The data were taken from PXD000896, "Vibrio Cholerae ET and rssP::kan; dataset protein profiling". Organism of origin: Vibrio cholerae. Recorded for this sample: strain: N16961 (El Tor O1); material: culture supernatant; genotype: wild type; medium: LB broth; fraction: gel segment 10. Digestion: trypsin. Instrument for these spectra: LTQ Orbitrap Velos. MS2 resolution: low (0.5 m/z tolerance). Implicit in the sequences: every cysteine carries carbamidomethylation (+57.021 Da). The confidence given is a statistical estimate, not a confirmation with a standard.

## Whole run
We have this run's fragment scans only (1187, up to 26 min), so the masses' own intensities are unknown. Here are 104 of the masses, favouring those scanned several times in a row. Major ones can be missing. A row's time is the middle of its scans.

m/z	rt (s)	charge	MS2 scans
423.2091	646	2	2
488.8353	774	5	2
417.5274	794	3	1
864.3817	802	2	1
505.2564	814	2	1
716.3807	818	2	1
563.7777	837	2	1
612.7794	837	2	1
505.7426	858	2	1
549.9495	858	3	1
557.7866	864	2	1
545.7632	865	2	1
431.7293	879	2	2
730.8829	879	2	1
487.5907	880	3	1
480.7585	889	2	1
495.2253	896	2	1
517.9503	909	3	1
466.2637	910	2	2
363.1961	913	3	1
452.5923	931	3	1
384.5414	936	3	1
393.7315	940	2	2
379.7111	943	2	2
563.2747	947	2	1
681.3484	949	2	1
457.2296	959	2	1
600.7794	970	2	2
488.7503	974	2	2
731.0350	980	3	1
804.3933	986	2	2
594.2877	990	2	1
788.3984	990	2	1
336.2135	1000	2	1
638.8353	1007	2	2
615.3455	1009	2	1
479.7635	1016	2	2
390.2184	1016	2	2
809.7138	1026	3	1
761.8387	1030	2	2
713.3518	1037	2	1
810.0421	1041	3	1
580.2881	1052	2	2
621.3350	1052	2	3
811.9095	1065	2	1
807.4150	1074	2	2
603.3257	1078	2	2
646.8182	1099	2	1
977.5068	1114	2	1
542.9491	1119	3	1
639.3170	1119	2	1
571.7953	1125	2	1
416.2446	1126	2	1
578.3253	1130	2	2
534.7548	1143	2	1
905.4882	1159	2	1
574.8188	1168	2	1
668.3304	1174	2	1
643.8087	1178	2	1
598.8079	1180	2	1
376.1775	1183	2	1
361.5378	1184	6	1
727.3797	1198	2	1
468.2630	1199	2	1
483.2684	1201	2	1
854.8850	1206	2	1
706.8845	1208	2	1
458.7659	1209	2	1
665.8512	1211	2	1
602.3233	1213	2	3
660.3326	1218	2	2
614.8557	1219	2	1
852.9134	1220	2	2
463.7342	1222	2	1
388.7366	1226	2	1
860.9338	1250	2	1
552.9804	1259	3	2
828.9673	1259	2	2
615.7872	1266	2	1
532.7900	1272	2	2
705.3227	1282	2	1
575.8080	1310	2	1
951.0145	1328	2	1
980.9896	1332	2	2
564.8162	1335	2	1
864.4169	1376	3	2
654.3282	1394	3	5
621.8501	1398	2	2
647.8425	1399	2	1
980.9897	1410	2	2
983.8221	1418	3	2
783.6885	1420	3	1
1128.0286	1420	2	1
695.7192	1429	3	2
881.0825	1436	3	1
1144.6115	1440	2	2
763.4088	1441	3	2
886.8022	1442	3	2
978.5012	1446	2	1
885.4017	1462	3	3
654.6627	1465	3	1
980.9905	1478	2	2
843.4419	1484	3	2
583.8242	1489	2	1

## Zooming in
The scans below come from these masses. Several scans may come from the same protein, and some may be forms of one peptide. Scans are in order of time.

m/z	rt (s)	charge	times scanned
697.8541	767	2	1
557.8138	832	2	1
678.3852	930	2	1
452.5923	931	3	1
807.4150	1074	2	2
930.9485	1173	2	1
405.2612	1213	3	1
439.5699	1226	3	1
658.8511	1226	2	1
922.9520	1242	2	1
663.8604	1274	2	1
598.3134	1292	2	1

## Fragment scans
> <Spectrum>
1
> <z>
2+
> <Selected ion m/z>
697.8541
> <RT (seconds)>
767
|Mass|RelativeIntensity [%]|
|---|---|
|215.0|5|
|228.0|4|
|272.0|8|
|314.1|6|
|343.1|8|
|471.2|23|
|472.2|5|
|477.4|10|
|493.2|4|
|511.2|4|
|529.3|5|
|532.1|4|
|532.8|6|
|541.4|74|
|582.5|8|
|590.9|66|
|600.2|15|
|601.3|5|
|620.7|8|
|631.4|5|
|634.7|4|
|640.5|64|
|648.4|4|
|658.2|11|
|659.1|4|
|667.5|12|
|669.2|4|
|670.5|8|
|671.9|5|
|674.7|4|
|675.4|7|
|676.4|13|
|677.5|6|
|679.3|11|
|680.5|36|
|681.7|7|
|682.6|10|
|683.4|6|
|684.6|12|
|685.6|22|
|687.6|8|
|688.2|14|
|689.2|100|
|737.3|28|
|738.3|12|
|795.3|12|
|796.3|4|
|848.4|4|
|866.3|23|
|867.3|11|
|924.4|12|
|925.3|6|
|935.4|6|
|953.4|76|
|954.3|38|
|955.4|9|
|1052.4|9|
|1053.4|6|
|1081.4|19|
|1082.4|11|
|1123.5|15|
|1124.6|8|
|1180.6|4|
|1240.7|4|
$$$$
Assignments: [(272.0, "y2"), (343.1, "y3"), (471.2, "y4"), (600.2, "y5"), (737.3, "y6"), (866.3, "y7"), (953.4, "y8"), (477.4, "y8(2+)"), (1081.4, "y9"), (541.4, "y9(2+)"), (1180.6, "y10"), (590.9, "y10(2+)"), (640.5, "y11(2+)"), (215.0, "b2"), (314.1, "b3"), (529.3, "b5"), (658.2, "b6"), (795.3, "b7"), (924.4, "b8"), (1052.4, "b9"), (1123.5, "b10"), (848.4, "y7-H2O"), (935.4, "y8-H2O"), (532.1, "y9-H2O(2+)"), (511.2, "b5-H2O"), (689.2, "precursor-H2O(2+)"), (472.2, "y4+i"), (601.3, "y5+i"), (659.1, "b6+i"), (738.3, "y6+i"), (796.3, "b7+i"), (867.3, "y7+i"), (925.3, "b8+i"), (954.3, "y8+i"), (1053.4, "b9+i"), (1082.4, "y9+i"), (1124.6, "b10+i")]
Leading candidate: DVVKSEHEQAPR, 0.99

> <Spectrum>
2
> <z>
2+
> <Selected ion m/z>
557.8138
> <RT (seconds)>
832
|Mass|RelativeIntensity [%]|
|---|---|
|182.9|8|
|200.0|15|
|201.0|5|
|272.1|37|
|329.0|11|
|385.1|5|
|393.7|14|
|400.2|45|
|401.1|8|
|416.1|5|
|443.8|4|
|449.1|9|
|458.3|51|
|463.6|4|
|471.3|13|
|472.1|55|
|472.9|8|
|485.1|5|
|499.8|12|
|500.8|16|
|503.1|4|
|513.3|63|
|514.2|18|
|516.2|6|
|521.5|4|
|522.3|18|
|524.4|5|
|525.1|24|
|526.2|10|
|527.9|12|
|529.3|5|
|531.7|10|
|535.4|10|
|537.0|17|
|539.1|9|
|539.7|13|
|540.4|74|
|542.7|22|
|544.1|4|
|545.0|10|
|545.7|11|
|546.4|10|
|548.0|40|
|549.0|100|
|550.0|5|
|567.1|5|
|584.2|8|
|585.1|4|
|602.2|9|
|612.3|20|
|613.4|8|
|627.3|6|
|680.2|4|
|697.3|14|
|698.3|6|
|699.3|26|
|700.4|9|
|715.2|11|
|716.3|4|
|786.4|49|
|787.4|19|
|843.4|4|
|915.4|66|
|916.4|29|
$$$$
Assignments: [(272.1, "y2"), (400.2, "y3"), (513.3, "y4"), (612.3, "y5"), (699.3, "y6"), (786.4, "y7"), (393.7, "y7(2+)"), (915.4, "y8"), (458.3, "y8(2+)"), (522.3, "y9(2+)"), (200.0, "b2"), (329.0, "b3"), (416.1, "b4"), (503.1, "b5"), (602.2, "b6"), (715.2, "b7"), (843.4, "b8"), (182.9, "b2-NH3"), (485.1, "b5-H2O"), (584.2, "b6-H2O"), (697.3, "b7-H2O"), (549.0, "precursor-H2O(2+)"), (401.1, "y3+i"), (514.2, "y4+i"), (613.4, "y5+i"), (700.4, "y6+i"), (716.3, "b7+i"), (787.4, "y7+i"), (916.4, "y8+i")]
Leading candidate: AQESSVIKPR, 0.99

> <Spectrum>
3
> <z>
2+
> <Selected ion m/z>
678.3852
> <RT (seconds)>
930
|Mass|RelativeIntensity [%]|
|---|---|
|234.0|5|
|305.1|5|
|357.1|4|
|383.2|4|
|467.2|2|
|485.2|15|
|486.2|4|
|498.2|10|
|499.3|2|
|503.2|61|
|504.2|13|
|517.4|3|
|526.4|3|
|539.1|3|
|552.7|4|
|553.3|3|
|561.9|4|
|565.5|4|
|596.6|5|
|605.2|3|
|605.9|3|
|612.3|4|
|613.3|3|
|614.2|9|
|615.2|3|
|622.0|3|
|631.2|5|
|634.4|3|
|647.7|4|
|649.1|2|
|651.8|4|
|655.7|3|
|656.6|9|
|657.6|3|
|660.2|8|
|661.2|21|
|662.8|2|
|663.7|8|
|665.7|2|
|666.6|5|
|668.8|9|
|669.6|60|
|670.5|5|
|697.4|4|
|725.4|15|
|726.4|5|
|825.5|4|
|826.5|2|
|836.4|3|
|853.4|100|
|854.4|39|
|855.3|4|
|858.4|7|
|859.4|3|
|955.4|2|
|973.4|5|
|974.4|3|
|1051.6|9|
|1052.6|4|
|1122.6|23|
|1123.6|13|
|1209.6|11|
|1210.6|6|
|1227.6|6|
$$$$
Assignments: [(234.0, "y2"), (305.1, "y3"), (503.2, "y5"), (631.2, "y6"), (858.4, "y8"), (973.4, "y9"), (383.2, "b3"), (498.2, "b4"), (612.3, "b5"), (725.4, "b6"), (853.4, "b7"), (1051.6, "b9"), (1122.6, "b10"), (1209.6, "b11"), (485.2, "y5-H2O"), (614.2, "y6-NH3"), (955.4, "y9-H2O"), (836.4, "b7-NH3"), (697.4, "a6"), (669.6, "precursor-H2O(2+)"), (499.3, "b4+i"), (504.2, "y5+i"), (615.2, "y6-NH3+i"), (854.4, "b7+i"), (859.4, "y8+i"), (974.4, "y9+i"), (1052.6, "b9+i"), (1123.6, "b10+i"), (1210.6, "b11+i")]
Leading candidate: LIRDNIQPTASK, 0.99

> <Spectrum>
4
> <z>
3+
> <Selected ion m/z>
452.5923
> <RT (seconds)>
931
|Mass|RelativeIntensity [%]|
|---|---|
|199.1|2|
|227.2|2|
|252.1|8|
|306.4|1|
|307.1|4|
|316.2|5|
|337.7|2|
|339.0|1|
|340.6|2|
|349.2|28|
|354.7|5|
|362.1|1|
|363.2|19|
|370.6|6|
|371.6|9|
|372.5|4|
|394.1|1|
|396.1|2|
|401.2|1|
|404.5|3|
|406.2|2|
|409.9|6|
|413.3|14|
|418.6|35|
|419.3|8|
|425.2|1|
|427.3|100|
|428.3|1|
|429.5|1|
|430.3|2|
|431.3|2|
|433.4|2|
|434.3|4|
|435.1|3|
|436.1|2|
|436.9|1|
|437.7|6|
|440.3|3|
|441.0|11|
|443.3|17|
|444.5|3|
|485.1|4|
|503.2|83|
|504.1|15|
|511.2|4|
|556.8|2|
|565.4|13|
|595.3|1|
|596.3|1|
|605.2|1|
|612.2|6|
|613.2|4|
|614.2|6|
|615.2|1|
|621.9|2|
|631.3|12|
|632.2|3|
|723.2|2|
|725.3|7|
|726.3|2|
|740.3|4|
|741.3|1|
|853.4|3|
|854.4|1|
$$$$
The same neutral mass as scan 3, in a different charge state and at about the same time. The peaks in common include that scan's b5, b6, b7, y5 and y6.
Assignments: [(503.2, "y5"), (252.1, "y5(2+)"), (631.3, "y6"), (316.2, "y6(2+)"), (565.4, "y10(2+)"), (612.2, "b5"), (725.3, "b6"), (363.2, "b6(2+)"), (853.4, "b7"), (427.3, "b7(2+)"), (485.1, "y5-H2O"), (418.6, "b7-H2O(2+) or b7-NH3(2+)"), (504.1, "y5+i"), (632.2, "y6+i"), (726.3, "b6+i"), (854.4, "b7+i")]
Leading candidate: LIRDNIQPTASK, 0.99

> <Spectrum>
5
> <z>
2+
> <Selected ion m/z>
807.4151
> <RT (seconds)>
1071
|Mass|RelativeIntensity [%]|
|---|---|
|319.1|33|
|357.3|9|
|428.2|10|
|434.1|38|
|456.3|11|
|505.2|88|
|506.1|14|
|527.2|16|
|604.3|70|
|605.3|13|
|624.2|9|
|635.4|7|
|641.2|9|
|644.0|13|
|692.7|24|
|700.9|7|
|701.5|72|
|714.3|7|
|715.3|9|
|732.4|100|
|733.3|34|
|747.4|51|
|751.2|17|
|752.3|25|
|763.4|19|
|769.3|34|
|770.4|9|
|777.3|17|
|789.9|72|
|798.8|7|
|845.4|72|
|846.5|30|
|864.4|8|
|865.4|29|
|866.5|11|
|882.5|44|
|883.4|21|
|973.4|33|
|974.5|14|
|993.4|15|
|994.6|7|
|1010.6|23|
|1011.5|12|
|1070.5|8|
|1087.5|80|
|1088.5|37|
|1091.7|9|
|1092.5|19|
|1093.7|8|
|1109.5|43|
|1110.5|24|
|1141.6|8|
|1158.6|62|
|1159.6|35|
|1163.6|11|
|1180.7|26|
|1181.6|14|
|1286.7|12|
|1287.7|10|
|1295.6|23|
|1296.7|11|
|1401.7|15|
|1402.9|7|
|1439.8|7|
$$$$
Assignments: [(319.1, "y3"), (434.1, "y4"), (505.2, "y5"), (604.3, "y6"), (732.4, "y7"), (845.4, "y8"), (973.4, "y9"), (1087.5, "y10"), (1158.6, "y11"), (1286.7, "y13"), (644.0, "y13(2+)"), (1401.7, "y14"), (701.5, "y14(2+)"), (456.3, "b5"), (527.2, "b6"), (641.2, "b7"), (769.3, "b8"), (882.5, "b9"), (1010.6, "b10"), (1109.5, "b11"), (1180.7, "b12"), (1295.6, "b13"), (1439.8, "b15"), (714.3, "y7-H2O"), (715.3, "y7-NH3"), (1070.5, "y10-NH3"), (1141.6, "y11-NH3"), (624.2, "b7-NH3"), (752.3, "b8-NH3"), (864.4, "b9-H2O"), (865.4, "b9-NH3"), (993.4, "b10-NH3"), (1092.5, "b11-NH3"), (1163.6, "b12-NH3"), (357.3, "a4"), (428.2, "a5"), (506.1, "y5+i"), (605.3, "y6+i"), (733.3, "y7+i"), (770.4, "b8+i"), (846.5, "y8+i"), (866.5, "b9-NH3+i"), (883.4, "b9+i"), (974.5, "y9+i"), (994.6, "b10-NH3+i"), (1011.5, "b10+i"), (1088.5, "y10+i"), (1093.7, "b11-NH3+i"), (1110.5, "b11+i"), (1159.6, "y11+i"), (1181.6, "b12+i"), (1287.7, "y13+i"), (1296.7, "b13+i"), (1402.9, "y14+i")]
Leading candidate: IVDGAANQIQVADGSR, 0.99

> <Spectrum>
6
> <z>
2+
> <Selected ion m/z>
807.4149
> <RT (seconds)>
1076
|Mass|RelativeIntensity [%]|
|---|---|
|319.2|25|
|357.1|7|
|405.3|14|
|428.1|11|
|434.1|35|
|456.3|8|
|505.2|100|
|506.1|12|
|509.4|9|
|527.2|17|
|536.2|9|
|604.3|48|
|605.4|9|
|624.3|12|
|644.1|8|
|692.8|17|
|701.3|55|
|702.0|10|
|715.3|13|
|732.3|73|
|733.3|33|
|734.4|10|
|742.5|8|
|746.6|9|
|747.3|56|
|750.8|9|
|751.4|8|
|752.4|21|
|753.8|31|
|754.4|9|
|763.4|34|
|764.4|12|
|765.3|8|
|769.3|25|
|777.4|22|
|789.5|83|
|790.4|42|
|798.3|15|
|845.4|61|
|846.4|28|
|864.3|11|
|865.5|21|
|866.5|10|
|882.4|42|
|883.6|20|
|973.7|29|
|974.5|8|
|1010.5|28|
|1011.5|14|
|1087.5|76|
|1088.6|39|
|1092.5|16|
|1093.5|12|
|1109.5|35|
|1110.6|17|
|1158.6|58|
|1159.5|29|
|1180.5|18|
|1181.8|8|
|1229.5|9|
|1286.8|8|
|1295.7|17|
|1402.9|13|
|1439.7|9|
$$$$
Same precursor as scan 5 and at about the same time. Shared peaks include scan 5's y5, y6, y7, y8, y10, y11, y13(2+) and y14(2+).
Assignments: [(319.2, "y3"), (434.1, "y4"), (505.2, "y5"), (604.3, "y6"), (732.3, "y7"), (845.4, "y8"), (1087.5, "y10"), (1158.6, "y11"), (1229.5, "y12"), (644.1, "y13(2+)"), (701.3, "y14(2+)"), (750.8, "y15(2+)"), (456.3, "b5"), (527.2, "b6"), (769.3, "b8"), (882.4, "b9"), (1010.5, "b10"), (1109.5, "b11"), (1180.5, "b12"), (1295.7, "b13"), (1439.7, "b15"), (715.3, "y7-NH3"), (509.4, "b6-H2O"), (624.3, "b7-NH3"), (864.3, "b9-H2O"), (865.5, "b9-NH3"), (1092.5, "b11-NH3"), (357.1, "a4"), (428.1, "a5"), (798.3, "precursor-H2O(2+)"), (506.1, "y5+i"), (605.4, "y6+i"), (733.3, "y7+i"), (846.4, "y8+i"), (866.5, "b9-NH3+i"), (883.6, "b9+i"), (1011.5, "b10+i"), (1088.6, "y10+i"), (1093.5, "b11-NH3+i"), (1110.6, "b11+i"), (1159.5, "y11+i")]
Leading candidate: IVDGAANQIQVADGSR, 0.99

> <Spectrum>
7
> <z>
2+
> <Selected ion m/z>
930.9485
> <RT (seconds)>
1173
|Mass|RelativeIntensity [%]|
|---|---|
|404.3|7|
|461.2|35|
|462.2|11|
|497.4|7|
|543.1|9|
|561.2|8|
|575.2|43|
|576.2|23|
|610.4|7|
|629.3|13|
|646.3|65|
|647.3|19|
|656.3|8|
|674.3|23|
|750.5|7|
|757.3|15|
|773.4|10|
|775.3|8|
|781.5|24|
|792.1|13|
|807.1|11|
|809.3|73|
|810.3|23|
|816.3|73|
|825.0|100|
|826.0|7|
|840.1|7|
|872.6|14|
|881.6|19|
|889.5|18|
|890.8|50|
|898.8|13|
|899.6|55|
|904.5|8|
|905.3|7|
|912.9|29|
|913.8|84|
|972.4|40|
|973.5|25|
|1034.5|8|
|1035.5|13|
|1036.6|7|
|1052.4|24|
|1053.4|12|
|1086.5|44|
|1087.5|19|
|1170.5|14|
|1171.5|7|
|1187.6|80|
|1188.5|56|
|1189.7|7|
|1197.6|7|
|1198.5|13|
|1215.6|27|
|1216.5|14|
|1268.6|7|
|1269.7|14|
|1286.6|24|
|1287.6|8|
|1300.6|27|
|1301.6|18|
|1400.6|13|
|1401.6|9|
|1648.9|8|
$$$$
Assignments: [(404.3, "y3"), (461.2, "y4"), (575.2, "y5"), (646.3, "y6"), (809.3, "y7"), (972.4, "y8"), (1086.5, "y9"), (1187.6, "y10"), (1300.6, "y11"), (781.5, "y14(2+)"), (825.0, "y15(2+)"), (881.6, "y16(2+)"), (561.2, "b6"), (674.3, "b7"), (775.3, "b8"), (889.5, "b9"), (1052.4, "b10"), (1215.6, "b11"), (1286.6, "b12"), (1400.6, "b13"), (629.3, "y6-NH3"), (1170.5, "y10-NH3"), (543.1, "b6-H2O"), (656.3, "b7-H2O"), (757.3, "b8-H2O"), (1034.5, "b10-H2O"), (1035.5, "b10-NH3"), (1197.6, "b11-H2O"), (1198.5, "b11-NH3"), (1268.6, "b12-H2O"), (462.2, "y4+i"), (647.3, "y6+i"), (810.3, "y7+i"), (973.5, "y8+i"), (1036.6, "b10-NH3+i"), (1053.4, "b10+i"), (1087.5, "y9+i"), (1171.5, "y10-NH3+i"), (1188.5, "y10+i"), (1216.5, "b11+i"), (1287.6, "b12+i"), (1301.6, "y11+i"), (1401.6, "b13+i")]
Leading candidate: VLSGGM[Oxidation]ITNYYANGTQR, 0.99

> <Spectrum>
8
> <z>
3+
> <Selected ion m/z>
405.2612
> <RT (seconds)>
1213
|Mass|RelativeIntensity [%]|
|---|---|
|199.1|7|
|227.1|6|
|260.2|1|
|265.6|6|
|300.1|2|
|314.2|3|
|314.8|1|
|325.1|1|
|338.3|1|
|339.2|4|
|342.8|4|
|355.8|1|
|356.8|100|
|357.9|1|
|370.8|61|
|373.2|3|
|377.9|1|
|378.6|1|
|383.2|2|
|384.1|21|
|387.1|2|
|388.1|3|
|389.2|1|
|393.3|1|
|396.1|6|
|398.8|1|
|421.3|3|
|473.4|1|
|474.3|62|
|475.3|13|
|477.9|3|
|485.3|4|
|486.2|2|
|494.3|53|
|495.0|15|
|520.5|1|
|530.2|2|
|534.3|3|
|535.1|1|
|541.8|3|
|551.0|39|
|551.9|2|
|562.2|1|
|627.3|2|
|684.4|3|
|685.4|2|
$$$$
Assignments: [(373.2, "y3"), (474.3, "y4"), (684.4, "y6"), (342.8, "y6(2+)"), (494.3, "y8(2+)"), (551.0, "y9(2+)"), (227.1, "b2"), (265.6, "b4(2+)"), (314.2, "b5(2+)"), (370.8, "b6(2+)"), (421.3, "b7(2+)"), (477.9, "b8(2+)"), (534.3, "b9(2+)"), (485.3, "y8-H2O(2+)"), (541.8, "y9-H2O(2+)"), (199.1, "a2"), (475.3, "y4+i"), (685.4, "y6+i")]
Leading candidate: ILRM[Oxidation]PITLLK, 0.99

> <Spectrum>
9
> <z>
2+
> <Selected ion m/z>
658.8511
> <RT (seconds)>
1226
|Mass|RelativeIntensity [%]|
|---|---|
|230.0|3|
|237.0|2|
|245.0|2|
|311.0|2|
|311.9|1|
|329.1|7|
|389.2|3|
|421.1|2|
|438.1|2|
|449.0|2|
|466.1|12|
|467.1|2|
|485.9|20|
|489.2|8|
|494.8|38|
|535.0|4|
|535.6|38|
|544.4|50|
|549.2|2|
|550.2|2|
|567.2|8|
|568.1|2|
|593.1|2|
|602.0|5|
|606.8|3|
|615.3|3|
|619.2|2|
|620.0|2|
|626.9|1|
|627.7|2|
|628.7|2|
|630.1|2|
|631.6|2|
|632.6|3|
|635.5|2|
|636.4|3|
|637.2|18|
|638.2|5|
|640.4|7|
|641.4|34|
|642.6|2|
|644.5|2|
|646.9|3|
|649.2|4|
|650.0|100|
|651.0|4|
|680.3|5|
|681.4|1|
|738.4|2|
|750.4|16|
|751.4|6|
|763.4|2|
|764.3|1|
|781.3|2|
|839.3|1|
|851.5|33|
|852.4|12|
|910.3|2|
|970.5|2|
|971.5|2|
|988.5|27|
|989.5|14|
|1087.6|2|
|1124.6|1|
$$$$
Assignments: [(389.2, "y3"), (637.2, "y5"), (750.4, "y6"), (851.5, "y7"), (988.5, "y8"), (494.8, "y8(2+)"), (544.4, "y9(2+)"), (602.0, "y10(2+)"), (230.0, "b2"), (329.1, "b3"), (466.1, "b4"), (567.2, "b5"), (680.3, "b6"), (485.9, "y8-H2O(2+)"), (311.0, "b3-H2O"), (549.2, "b5-H2O"), (550.2, "b5-NH3"), (763.4, "b7-H2O"), (650.0, "precursor-H2O(2+)"), (467.1, "b4+i"), (568.1, "b5+i"), (638.2, "y5+i"), (681.4, "b6+i"), (751.4, "y6+i"), (852.4, "y7+i"), (989.5, "y8+i")]
Leading candidate: NDVHTLTFTLR, 0.99

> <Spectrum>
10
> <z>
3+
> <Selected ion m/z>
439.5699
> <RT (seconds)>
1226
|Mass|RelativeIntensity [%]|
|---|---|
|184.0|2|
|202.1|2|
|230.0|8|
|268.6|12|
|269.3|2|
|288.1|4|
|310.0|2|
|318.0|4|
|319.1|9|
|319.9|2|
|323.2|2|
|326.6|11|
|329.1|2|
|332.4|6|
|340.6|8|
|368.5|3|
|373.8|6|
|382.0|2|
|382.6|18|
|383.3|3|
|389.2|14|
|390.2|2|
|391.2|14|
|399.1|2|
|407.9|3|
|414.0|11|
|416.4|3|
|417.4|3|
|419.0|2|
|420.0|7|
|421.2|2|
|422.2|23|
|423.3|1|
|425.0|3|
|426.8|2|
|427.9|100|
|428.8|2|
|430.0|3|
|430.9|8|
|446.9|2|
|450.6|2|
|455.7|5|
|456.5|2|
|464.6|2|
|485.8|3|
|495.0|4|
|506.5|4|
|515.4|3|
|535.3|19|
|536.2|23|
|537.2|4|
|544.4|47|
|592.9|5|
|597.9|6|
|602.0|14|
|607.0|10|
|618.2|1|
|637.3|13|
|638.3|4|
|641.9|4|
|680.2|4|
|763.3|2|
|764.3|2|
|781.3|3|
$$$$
Same neutral mass as scan 9, at another charge and at about the same time. The peaks in common include that scan's b2, b6, y3, y5, y9(2+) and y10(2+).
Assignments: [(288.1, "y2"), (389.2, "y3"), (536.2, "y4"), (268.6, "y4(2+)"), (637.3, "y5"), (319.1, "y5(2+)"), (544.4, "y9(2+)"), (602.0, "y10(2+)"), (230.0, "b2"), (680.2, "b6"), (340.6, "b6(2+)"), (781.3, "b7"), (391.2, "b7(2+)"), (515.4, "b9(2+)"), (535.3, "y9-H2O(2+)"), (382.6, "b7-NH3(2+) or b7-H2O(2+)"), (390.2, "y3+i"), (537.2, "y4+i"), (638.3, "y5+i")]
Leading candidate: NDVHTLTFTLR, 0.99

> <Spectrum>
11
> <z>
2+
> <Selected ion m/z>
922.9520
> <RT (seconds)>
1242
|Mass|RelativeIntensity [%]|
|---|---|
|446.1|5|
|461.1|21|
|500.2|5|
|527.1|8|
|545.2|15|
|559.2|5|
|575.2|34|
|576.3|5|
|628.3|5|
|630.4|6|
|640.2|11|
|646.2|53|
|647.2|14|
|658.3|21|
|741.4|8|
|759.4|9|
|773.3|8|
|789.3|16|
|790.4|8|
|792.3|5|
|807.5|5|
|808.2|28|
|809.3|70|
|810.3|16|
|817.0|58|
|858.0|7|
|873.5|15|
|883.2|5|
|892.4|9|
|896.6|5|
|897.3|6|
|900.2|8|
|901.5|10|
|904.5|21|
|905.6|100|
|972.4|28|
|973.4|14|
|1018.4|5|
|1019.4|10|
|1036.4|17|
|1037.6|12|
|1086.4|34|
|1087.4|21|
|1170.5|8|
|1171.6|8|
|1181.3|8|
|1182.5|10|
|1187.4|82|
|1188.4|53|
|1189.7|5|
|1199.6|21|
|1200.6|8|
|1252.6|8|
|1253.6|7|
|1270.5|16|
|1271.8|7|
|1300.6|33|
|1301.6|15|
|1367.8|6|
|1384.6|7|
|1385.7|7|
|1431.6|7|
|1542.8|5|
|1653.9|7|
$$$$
Compared with scan 7, this peptide measures about 15.99 Da lighter. Shared peaks include that scan's y4, y5, y6, y7, y8, y9, y10 and y11. Shifted by that mass: scan 7's b6 to 545.2, b7 to 658.3, b8 to 759.4, b10 to 1036.4, b11 to 1199.6.
Assignments: [(461.1, "y4"), (575.2, "y5"), (646.2, "y6"), (809.3, "y7"), (972.4, "y8"), (1086.4, "y9"), (1187.4, "y10"), (1300.6, "y11"), (1431.6, "y12"), (773.3, "y14(2+)"), (817.0, "y15(2+)"), (545.2, "b6"), (658.3, "b7"), (759.4, "b8"), (1036.4, "b10"), (1199.6, "b11"), (1270.5, "b12"), (1384.6, "b13"), (1542.8, "b15"), (628.3, "y6-H2O"), (792.3, "y7-NH3"), (1170.5, "y10-NH3"), (527.1, "b6-H2O"), (640.2, "b7-H2O"), (741.4, "b8-H2O"), (1018.4, "b10-H2O"), (1019.4, "b10-NH3"), (1182.5, "b11-NH3"), (1252.6, "b12-H2O"), (630.4, "a7"), (873.5, "y16(2+) or b9"), (576.3, "y5+i"), (647.2, "y6+i"), (810.3, "y7+i"), (973.4, "y8+i"), (1037.6, "b10+i"), (1087.4, "y9+i"), (1188.4, "y10+i"), (1200.6, "b11+i"), (1301.6, "y11+i"), (1385.7, "b13+i")]
Leading candidate: VLSGGMITNYYANGTQR, 0.99

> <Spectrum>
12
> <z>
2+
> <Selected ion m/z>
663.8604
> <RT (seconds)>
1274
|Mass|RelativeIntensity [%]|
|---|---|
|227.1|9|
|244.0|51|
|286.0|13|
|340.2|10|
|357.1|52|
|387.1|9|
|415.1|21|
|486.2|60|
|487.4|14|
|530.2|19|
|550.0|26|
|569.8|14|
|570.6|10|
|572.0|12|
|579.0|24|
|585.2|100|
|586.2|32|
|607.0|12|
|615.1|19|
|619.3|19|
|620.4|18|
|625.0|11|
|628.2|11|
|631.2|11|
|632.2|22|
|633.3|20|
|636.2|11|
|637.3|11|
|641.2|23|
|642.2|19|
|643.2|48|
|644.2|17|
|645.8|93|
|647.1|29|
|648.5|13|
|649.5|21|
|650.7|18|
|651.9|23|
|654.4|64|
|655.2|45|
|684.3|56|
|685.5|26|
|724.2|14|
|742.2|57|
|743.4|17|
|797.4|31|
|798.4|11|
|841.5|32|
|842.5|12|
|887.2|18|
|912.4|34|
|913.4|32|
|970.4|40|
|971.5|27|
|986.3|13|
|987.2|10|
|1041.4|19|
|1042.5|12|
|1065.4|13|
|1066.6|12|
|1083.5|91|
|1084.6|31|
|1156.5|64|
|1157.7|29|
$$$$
Assignments: [(244.0, "y2"), (357.1, "y3"), (486.2, "y4"), (585.2, "y5"), (684.3, "y6"), (797.4, "y7"), (912.4, "y8"), (1041.4, "y9"), (1156.5, "y10"), (286.0, "b3"), (415.1, "b4"), (530.2, "b5"), (643.2, "b6"), (742.2, "b7"), (970.4, "b9"), (1083.5, "b10"), (724.2, "b7-H2O"), (1065.4, "b10-H2O"), (387.1, "a4"), (654.4, "precursor-H2O(2+)"), (487.4, "y4+i"), (586.2, "y5+i"), (644.2, "b6+i"), (743.4, "b7+i"), (798.4, "y7+i"), (971.5, "b9+i"), (1042.5, "y9+i"), (1084.6, "b10+i"), (1157.7, "y10+i")]
Leading candidate: VADEDLVVEIPK, 0.99

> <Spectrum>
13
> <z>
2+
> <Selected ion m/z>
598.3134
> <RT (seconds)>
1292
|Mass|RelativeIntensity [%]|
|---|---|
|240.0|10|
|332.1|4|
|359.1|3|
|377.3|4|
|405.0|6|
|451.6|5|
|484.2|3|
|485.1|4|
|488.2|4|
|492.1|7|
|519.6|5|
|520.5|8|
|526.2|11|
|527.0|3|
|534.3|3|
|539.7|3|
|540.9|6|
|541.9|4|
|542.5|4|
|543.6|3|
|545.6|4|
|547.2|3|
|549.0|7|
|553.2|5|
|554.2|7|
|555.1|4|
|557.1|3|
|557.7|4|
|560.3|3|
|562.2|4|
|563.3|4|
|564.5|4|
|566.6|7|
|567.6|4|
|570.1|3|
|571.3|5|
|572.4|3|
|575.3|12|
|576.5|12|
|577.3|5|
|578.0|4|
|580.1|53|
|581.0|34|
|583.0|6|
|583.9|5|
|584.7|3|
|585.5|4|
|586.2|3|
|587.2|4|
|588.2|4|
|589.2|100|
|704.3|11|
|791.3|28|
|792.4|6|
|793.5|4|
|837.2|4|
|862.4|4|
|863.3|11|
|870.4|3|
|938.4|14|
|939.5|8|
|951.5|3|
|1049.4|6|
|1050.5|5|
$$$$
Assignments: [(359.1, "y3"), (488.2, "y4"), (704.3, "y6"), (791.3, "y7"), (938.4, "y8"), (526.2, "y9(2+)"), (405.0, "b4"), (492.1, "b5"), (837.2, "b8"), (1049.4, "b10"), (240.0, "b3-H2O"), (575.3, "b6-H2O"), (589.2, "precursor-H2O(2+)"), (792.4, "y7+i"), (939.5, "y8+i"), (1050.5, "b10+i")]
Leading candidate: GSLFSTDELVK, 0.99

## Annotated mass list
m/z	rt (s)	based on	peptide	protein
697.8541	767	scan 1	DVVKSEHEQAPR	META domain-containing protein (A0A5C9ST03)
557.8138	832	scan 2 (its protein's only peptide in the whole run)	AQESSVIKPR	Uncharacterized protein (A0A085S9Q3) (rests on one peptide)
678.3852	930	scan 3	LIRDNIQPTASK	nanH
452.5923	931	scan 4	LIRDNIQPTASK	nanH
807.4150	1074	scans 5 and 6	IVDGAANQIQVADGSR	nanH
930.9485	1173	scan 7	VLSGGM[Oxidation]ITNYYANGTQR	nanH
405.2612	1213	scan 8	ILRM[Oxidation]PITLLK	nanH
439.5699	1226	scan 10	NDVHTLTFTLR	META domain-containing protein (A0A5C9ST03)
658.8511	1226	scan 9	NDVHTLTFTLR	META domain-containing protein (A0A5C9ST03)
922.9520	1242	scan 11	VLSGGMITNYYANGTQR	nanH
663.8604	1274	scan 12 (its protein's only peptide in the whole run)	VADEDLVVEIPK	fdx (rests on one peptide)
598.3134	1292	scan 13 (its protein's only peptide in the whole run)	GSLFSTDELVK	Metal-dependent carboxypeptidase (A0ABD7SU15) (rests on one peptide)

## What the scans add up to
- Scans 1, 9 and 10: 2 peptides of META domain-containing protein (FXE67_18690, A0A5C9ST03). These scans cover residues 49-60 and 133-143 of its 147 residues.
- Scans 3, 4, 5, 6, 7, 8 and 11: 4 peptides of Sialidase (nanH, P0C6E9). These scans cover residues 102-118, 176-187, 388-403 and 764-773 of its 781 residues.